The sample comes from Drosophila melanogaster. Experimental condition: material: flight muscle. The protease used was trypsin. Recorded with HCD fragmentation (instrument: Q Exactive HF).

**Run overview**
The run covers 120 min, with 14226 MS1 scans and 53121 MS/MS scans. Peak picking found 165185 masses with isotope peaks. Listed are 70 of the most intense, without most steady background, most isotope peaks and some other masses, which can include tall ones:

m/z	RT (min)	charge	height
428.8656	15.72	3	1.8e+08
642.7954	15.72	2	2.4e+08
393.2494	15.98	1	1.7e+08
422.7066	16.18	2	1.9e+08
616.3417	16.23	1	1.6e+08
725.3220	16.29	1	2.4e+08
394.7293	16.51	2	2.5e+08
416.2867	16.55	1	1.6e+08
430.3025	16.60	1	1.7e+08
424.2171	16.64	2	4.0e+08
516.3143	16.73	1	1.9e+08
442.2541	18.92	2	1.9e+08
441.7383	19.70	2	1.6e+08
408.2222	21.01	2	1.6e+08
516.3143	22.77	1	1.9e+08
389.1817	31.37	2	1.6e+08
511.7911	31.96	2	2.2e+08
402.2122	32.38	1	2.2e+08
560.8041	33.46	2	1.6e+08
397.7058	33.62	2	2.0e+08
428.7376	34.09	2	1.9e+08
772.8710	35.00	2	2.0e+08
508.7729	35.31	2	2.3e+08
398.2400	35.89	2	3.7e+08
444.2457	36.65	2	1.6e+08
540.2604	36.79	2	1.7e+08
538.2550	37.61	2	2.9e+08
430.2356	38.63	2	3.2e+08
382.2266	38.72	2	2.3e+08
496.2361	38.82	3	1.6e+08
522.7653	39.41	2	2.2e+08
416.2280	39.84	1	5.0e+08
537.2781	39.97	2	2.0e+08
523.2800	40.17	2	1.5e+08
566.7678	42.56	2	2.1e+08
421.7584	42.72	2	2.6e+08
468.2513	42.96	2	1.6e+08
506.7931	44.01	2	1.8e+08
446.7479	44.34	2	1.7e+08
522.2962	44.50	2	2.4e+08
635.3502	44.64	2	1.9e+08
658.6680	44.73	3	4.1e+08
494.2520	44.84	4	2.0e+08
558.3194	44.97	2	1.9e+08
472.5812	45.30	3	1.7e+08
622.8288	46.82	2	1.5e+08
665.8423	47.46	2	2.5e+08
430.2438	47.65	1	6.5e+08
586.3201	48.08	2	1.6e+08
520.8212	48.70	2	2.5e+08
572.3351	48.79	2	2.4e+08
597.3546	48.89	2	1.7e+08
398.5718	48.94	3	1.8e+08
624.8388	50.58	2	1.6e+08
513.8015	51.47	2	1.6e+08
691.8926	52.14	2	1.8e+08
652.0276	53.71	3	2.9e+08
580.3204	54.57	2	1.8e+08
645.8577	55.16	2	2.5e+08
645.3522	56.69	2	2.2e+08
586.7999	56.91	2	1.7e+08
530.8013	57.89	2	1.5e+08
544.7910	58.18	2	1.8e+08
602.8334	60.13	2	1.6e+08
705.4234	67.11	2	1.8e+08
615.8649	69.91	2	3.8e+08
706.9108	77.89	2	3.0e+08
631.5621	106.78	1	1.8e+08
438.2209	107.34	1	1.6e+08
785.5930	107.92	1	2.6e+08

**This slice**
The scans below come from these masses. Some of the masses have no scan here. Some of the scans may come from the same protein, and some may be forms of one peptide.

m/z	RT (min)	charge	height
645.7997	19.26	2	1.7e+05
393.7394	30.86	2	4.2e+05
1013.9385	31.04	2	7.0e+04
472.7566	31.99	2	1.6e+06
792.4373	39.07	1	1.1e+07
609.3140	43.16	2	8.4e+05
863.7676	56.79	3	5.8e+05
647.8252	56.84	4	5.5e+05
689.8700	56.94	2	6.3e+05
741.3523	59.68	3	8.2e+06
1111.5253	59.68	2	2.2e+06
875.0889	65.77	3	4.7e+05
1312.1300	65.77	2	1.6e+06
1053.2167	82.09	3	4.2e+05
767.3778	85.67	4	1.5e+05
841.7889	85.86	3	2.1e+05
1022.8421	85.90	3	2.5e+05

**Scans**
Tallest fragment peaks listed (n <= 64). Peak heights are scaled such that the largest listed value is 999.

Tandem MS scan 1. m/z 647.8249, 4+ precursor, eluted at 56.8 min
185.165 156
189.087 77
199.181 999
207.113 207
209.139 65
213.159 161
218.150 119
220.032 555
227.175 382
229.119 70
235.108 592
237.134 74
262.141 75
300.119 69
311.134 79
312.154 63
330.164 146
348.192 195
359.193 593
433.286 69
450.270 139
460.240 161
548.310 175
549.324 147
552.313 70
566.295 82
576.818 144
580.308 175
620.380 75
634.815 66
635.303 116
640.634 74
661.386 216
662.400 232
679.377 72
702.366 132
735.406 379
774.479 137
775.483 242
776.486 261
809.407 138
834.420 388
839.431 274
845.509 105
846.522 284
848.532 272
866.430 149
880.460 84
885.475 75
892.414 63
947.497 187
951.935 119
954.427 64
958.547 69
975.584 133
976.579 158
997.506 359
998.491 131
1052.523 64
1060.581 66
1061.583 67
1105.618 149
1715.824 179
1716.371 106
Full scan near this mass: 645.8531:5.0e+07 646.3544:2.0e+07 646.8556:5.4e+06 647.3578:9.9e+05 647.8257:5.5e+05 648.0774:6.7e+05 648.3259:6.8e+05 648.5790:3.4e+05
Call: IIIDTLHVGDAGDSENVHELTPDK
P(correct): 0.90
Identified fragments: 199.18 a2; 227.18 b2; 262.14 y2; 312.15 int(IDT-H2O); 330.16 int(IDT); 359.19 y3; 460.24 y4; 634.82 y11²⁺; 640.63 y18³⁺; 702.37 y6; 839.43 y7; 866.43 b17-H2O²⁺; 951.94 y18-NH3²⁺; 1052.52 y9

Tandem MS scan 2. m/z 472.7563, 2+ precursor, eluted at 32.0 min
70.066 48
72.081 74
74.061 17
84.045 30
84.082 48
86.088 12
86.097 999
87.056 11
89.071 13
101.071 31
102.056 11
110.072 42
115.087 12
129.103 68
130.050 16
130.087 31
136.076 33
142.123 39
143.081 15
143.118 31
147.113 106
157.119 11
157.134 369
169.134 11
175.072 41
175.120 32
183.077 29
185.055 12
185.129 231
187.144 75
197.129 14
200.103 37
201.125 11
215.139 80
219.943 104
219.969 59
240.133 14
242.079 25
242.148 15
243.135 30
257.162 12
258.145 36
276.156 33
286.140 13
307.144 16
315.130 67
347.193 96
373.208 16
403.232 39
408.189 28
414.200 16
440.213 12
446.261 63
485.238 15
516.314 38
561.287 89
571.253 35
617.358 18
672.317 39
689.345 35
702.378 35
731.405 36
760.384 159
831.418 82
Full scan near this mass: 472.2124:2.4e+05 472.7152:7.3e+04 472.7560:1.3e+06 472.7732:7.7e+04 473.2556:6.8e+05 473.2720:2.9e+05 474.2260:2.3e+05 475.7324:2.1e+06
Call: LAAQDVAEK
P(correct): 0.99
Identified fragments: 72.08 imm(V); 84.05 imm(E-H2O); 84.08 imm(K-NH3); 86.10 imm(L/I); 101.07 imm(Q); 102.06 imm(E); 115.09 int(AA-CO); 129.10 y1-H2O; 130.09 y1-NH3; 143.08 int(AA); 147.11 y1; 157.13 a2; 185.13 b2; 200.10 int(AQ); 258.15 y2-H2O; 276.16 y2; 286.14 int(DVA); 315.13 int(AQD); 347.19 y3; 414.20 int(AQDV); 446.26 y4; 561.29 y5; 672.32 y6-NH3; 689.35 y6; 760.38 y7; 831.42 y8

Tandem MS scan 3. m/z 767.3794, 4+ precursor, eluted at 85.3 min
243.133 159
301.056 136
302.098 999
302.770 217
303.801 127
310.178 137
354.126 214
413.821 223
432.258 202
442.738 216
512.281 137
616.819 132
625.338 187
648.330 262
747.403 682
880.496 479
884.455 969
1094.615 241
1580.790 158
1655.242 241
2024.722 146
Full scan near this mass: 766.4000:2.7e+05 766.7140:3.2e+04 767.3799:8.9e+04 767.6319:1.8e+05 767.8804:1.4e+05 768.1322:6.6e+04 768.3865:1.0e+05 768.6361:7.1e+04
Call: DGEIVFGVAHIYASFNDTFVHVTDLSGR
P(correct): 0.60
Identified fragments: 243.13 int(EI); 302.10 b3; 432.26 y4; 442.74 y8²⁺; 648.33 y6; 747.40 y7; 884.46 y8

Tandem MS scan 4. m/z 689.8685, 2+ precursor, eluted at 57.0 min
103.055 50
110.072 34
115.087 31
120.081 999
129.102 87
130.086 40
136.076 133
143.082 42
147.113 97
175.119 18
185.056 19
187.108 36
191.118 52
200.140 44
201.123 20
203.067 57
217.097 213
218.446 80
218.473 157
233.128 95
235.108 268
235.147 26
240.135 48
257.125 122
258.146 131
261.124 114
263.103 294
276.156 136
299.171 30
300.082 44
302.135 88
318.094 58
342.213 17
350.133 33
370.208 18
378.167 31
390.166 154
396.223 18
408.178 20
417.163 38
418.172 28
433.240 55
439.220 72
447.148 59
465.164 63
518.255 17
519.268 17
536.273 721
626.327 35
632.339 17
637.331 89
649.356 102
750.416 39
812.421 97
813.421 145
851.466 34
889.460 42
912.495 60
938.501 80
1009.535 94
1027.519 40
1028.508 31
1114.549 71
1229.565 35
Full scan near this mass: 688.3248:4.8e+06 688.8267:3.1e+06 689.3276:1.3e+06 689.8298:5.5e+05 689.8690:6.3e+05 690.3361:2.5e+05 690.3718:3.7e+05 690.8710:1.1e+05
Call: AANLASTLGFTNAK
P(correct): 0.99
Identified fragments: 115.09 a2; 120.08 imm(F); 129.10 y1-H2O; 130.09 y1-NH3; 143.08 b2; 147.11 y1; 200.14 y2-H2O; 201.12 y2-NH3; 257.13 b3; 299.17 int(ANL); 342.21 a4; 370.21 b4; 433.24 y4; 637.33 y6; 750.42 y7; 851.47 y8; 938.50 y9; 1009.54 y10
Probably co-isolated: FDSDVYLPYEK/2 at m/z 688.32, with 263.10 b2; 276.16 y2; 350.13 b3; 439.22 y3; 465.16 b4; 536.27 y4; 649.36 y5; 812.42 y6

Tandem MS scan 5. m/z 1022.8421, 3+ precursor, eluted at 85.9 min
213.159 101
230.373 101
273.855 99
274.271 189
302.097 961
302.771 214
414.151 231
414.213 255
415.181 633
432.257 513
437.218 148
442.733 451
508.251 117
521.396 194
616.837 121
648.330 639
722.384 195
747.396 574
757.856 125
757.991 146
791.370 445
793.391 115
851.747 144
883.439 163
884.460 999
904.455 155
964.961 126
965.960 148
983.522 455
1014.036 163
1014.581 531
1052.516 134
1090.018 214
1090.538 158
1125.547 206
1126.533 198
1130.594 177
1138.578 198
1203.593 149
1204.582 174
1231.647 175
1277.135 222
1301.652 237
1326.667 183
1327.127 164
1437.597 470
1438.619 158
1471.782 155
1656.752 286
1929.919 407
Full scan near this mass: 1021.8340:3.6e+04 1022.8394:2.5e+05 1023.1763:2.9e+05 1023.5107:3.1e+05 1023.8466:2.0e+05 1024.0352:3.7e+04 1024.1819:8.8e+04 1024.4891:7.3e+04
Call: DGEIVFGVAHIYASFNDTFVHVTDLSGR
P(correct): 0.99
Identified fragments: 213.16 int(IV); 302.10 b3; 414.21 int(HIY); 415.18 b4; 432.26 y4; 442.73 y8²⁺; 648.33 y6; 747.40 y7; 883.44 y16²⁺; 884.46 y8; 964.96 y17²⁺; 983.52 y9; 1090.02 y19²⁺; 1125.55 y20²⁺; 1130.59 y10; 1138.58 b11; 1203.59 y22²⁺; 1231.65 y11; 1277.14 y23²⁺; 1301.65 b12; 1326.67 y24²⁺
Probably co-isolated: DAHLALTPAPEENGPIFEIFLGGWENTK/3 at m/z 1022.85, with 508.25 b5; 722.38 b7; 791.37 y7; 904.46 y8

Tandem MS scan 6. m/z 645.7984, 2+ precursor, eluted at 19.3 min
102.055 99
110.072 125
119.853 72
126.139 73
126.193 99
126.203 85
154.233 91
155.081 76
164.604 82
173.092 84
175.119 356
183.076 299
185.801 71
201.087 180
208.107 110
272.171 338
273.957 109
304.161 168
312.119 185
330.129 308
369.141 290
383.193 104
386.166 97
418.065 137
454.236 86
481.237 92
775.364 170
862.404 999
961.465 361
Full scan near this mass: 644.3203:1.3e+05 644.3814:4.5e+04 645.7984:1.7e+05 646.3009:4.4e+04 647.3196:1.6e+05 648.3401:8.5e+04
Call: EAEVSQSQQER
P(correct): 0.99
Identified fragments: 102.06 a1; 173.09 a2; 175.12 y1; 183.08 b2-H2O; 201.09 b2; 304.16 y2; 312.12 b3-H2O; 330.13 b3; 386.17 int(QQE); 481.24 y8²⁺; 775.36 y6; 862.40 y7; 961.47 y8

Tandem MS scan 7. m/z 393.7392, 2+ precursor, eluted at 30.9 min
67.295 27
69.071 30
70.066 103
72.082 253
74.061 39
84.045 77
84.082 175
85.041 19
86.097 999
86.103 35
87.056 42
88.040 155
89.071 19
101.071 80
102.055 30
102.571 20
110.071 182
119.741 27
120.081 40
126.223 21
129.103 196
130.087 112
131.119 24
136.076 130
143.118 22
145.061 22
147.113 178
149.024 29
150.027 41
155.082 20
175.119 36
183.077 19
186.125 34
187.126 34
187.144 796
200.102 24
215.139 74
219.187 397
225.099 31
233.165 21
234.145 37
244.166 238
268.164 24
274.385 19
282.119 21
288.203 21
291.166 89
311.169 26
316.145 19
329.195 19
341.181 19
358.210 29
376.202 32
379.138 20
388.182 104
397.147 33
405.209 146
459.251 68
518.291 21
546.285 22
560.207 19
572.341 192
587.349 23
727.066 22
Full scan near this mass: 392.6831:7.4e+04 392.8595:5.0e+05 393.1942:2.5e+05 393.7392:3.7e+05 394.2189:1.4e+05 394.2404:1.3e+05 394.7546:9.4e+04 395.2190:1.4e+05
Call: TIITNPK
P(correct): 0.99
Identified fragments: 70.07 imm(P); 74.06 a1; 84.08 imm(K-NH3); 86.10 imm(L/I); 87.06 imm(N); 129.10 y1-H2O; 130.09 y1-NH3; 147.11 y1; 187.14 a2; 215.14 b2; 244.17 y2; 341.18 y3-NH3; 358.21 y3; 572.34 y5
Probably co-isolated: DGSHYVINGSK/3 at m/z 392.86, with 234.15 y2; 291.17 y3; 397.15 b4; 405.21 y4; 518.29 y5; 560.21 b5

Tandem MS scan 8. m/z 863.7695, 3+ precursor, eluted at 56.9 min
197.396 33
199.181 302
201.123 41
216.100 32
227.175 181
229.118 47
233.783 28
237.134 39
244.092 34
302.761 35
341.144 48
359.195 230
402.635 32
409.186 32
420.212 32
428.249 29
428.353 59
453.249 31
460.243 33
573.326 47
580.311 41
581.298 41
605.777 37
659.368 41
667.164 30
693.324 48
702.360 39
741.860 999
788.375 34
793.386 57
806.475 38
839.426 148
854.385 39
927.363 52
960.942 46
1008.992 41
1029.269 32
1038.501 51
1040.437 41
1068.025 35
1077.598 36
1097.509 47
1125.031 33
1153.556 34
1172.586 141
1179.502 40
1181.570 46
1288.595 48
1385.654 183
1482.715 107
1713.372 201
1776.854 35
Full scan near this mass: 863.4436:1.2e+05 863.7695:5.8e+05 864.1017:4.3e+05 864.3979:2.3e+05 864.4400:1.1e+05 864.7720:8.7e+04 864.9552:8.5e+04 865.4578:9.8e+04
Call: IIIDTLHVGDAGDSENVHELTPDK as its M+1 isotope
P(correct): 0.90
Identified fragments: 199.18 a2; 227.18 b2; 244.09 int(GDA); 359.20 y3; 409.19 int(HVGD); 420.21 y7²⁺; 460.24 y4; 573.33 y5; 702.36 y6; 806.48 b7; 839.43 y7; 1077.60 b10; 1125.03 y21²⁺; 1181.57 y10

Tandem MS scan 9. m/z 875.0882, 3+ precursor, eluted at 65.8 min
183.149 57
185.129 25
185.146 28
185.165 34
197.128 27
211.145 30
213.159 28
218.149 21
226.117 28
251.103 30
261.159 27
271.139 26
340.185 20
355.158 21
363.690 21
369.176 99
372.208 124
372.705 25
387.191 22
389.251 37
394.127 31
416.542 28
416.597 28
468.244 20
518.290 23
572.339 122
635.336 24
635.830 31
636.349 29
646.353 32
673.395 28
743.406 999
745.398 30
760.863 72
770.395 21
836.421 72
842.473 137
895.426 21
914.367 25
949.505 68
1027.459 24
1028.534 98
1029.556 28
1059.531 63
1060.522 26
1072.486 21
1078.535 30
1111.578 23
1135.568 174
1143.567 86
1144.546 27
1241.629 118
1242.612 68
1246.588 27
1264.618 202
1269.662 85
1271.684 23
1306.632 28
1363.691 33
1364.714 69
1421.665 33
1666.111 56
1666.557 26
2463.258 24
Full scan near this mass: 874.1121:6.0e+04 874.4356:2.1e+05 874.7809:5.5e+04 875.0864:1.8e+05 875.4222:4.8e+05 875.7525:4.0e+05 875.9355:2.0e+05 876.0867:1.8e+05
Call: VIETGTANDSTIDYDWVPQETLR
P(correct): 0.90
Identified fragments: 185.17 a2; 197.13 int(VP); 213.16 b2; 226.12 int(PQ); 355.16 int(PQE); 363.69 y6-NH3²⁺; 372.21 y6²⁺; 389.25 y3; 518.29 y4; 646.35 y5; 743.41 y6; 842.47 y7; 1028.53 y8; 1072.49 b11-NH3; 1143.57 y9; 1306.63 y10; 1421.67 y11

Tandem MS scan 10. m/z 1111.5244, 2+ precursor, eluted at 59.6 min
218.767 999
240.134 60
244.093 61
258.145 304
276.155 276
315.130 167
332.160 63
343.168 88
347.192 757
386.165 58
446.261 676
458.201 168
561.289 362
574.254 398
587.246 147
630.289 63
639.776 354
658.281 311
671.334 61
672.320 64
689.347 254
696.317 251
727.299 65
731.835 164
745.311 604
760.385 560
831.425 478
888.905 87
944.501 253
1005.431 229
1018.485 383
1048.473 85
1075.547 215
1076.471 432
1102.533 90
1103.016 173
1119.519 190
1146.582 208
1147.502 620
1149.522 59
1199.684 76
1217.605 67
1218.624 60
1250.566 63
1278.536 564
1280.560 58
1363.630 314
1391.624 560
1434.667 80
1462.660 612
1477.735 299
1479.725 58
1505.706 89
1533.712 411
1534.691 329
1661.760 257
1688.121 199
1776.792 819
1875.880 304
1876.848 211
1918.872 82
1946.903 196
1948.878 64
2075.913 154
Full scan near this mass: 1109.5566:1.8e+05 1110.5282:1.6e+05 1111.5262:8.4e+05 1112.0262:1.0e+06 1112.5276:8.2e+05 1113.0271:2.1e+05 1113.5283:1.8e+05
Compared with scan 2, the neutral mass is about 1277.54 Da heavier. The peaks in common include that scan's y2, y3, y4, y5, y6, y7 and y8. Moved by the same mass: that scan's b2 to 1462.66 (b14 here).
Call: ADRDEASPYAAMLAAQDVAEK
P(correct): 0.99
Identified fragments: 244.09 int(QD); 258.15 y2-H2O; 276.16 y2; 315.13 int(AQD); 332.16 int(PYA); 343.17 b3; 347.19 y3; 386.17 int(AAQD); 446.26 y4; 458.20 b4; 561.29 y5; 574.25 b11²⁺; 587.25 b5; 630.29 a6; 639.78 b12²⁺; 658.28 b6; 671.33 y6-H2O; 672.32 y6-NH3; 689.35 y6; 696.32 b13²⁺; 727.30 b7-H2O; 731.84 b14²⁺; 745.31 b7; 760.39 y7; 831.43 y8; 888.91 b17²⁺; 944.50 y9; 1005.43 b9; 1018.49 y19²⁺; 1048.47 a10; 1075.55 y10; 1076.47 b10; 1102.53 prec-H2O²⁺; 1103.02 prec-NH3²⁺; 1146.58 y11; 1147.50 b11; 1217.61 y12; 1278.54 b12; 1363.63 a13; 1391.62 b13; 1434.67 a14; 1462.66 b14; 1477.74 y14; 1505.71 a15; 1533.71 b15; 1661.76 b16; 1776.79 b17; 1875.88 b18; 1946.90 b19; 2075.91 b20

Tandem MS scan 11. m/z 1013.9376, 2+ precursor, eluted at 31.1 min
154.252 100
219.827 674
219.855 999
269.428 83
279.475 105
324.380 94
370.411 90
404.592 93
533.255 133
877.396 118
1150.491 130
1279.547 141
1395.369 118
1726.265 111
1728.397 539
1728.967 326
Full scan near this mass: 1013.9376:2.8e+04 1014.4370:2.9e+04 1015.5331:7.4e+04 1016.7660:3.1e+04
Call: QSTSSGTVEGESSEQEEQK
P(correct): 0.60
Identified fragments: 533.26 y4; 877.40 b9; 1150.49 b12; 1279.55 y11

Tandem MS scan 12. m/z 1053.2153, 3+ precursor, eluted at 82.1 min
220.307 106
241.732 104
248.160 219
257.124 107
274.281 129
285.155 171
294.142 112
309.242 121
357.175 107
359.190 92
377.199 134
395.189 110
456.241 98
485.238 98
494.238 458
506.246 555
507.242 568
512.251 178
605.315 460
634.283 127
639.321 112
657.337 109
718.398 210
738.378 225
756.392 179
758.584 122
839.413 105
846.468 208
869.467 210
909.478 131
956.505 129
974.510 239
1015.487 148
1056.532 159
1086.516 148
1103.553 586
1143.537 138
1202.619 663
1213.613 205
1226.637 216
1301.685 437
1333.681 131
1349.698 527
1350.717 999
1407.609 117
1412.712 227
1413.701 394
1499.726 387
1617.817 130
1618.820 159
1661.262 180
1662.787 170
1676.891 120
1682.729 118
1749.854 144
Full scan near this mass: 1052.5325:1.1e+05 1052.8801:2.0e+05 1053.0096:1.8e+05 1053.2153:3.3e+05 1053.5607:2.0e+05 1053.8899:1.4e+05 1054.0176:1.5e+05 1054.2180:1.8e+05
Call: no reliable match

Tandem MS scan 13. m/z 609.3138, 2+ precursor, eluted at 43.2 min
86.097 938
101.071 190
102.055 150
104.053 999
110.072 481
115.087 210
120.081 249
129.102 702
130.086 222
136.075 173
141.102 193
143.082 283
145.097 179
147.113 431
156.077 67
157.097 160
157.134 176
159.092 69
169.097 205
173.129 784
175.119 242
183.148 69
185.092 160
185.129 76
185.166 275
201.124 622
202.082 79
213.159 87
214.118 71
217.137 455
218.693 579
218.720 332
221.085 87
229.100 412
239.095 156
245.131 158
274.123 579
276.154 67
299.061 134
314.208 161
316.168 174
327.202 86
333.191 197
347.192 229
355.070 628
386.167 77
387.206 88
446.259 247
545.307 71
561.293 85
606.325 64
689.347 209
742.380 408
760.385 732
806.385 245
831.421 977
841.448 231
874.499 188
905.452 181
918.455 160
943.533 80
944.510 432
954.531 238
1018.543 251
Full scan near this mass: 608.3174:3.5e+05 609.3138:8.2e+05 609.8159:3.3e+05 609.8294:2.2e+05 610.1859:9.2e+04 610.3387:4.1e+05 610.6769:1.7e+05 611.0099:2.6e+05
Compared with scan 2, the neutral mass is about 273.12 Da heavier. Recurring here: that scan's y1, y2, y3, y4, y5, y6, y7 and y8.
Call: AAMLAAQDVAEK
P(correct): 0.99
Identified fragments: 86.10 imm(L/I); 101.07 imm(Q); 102.06 imm(E); 104.05 imm(M); 115.09 a2; 129.10 y1-H2O; 130.09 y1-NH3; 143.08 b2; 147.11 y1; 274.12 b3; 276.15 y2; 316.17 int(AML); 347.19 y3; 386.17 int(AAQD); 387.21 b4; 446.26 y4; 561.29 y5; 689.35 y6; 742.38 y7-H2O; 760.39 y7; 831.42 y8; 944.51 y9

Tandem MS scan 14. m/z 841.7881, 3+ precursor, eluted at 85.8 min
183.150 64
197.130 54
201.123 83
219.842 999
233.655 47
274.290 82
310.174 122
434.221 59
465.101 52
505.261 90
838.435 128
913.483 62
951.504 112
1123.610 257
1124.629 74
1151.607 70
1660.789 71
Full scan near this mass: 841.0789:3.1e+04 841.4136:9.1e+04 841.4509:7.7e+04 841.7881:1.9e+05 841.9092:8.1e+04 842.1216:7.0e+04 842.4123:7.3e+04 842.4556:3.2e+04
Call: VTLPLTVEEYQVAQLFSVAEASK as its M+1 isotope
P(correct): 0.60
Identified fragments: 201.12 b2; 434.22 y4; 505.26 y5; 838.44 y8; 951.50 y9

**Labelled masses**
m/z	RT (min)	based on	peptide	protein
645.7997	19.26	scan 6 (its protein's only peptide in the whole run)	EAEVSQSQQER	Rbpn-5 (rests on one peptide)
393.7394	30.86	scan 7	TIITNPK	vib
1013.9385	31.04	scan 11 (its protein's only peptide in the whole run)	QSTSSGTVEGESSEQEEQK (uncertain)	Gnpat, if the peptide is right (rests on one peptide)
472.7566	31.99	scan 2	LAAQDVAEK	RpS14a
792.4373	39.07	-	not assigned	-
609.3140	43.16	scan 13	AAMLAAQDVAEK	RpS14a
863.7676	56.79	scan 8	IIIDTLHVGDAGDSENVHELTPDK as its M+1 isotope	vib
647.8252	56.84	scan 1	IIIDTLHVGDAGDSENVHELTPDK	vib
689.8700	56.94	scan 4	AANLASTLGFTNAK	Tst1
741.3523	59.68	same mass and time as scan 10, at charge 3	ADRDEASPYAAMLAAQDVAEK	RpS14a
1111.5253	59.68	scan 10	ADRDEASPYAAMLAAQDVAEK	RpS14a
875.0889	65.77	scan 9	VIETGTANDSTIDYDWVPQETLR	Translocon-associated protein subunit alpha (Q9W335)
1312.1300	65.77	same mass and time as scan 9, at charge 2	VIETGTANDSTIDYDWVPQETLR	Translocon-associated protein subunit alpha (Q9W335)
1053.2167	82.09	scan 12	not assigned	-
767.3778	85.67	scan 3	DGEIVFGVAHIYASFNDTFVHVTDLSGR (uncertain)	RpS14a, if the peptide is right
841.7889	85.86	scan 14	VTLPLTVEEYQVAQLFSVAEASK as its M+1 isotope (uncertain)	vib, if the peptide is right
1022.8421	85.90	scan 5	DGEIVFGVAHIYASFNDTFVHVTDLSGR	RpS14a

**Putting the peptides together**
- Scans 1, 7 and 8: 2 peptides of SD01527p (vib, Q8T3L2). These scans cover residues 101-107 and 115-138 of its 272 residues. Scan 14 may belong here too.
- Scans 2, 5, 10 and 13: 4 peptides of Small ribosomal subunit protein uS11A (RpS14a, C0HKA0). These scans cover residues 23-50 and 64-84 of its 151 residues. Scan 3 may belong here too.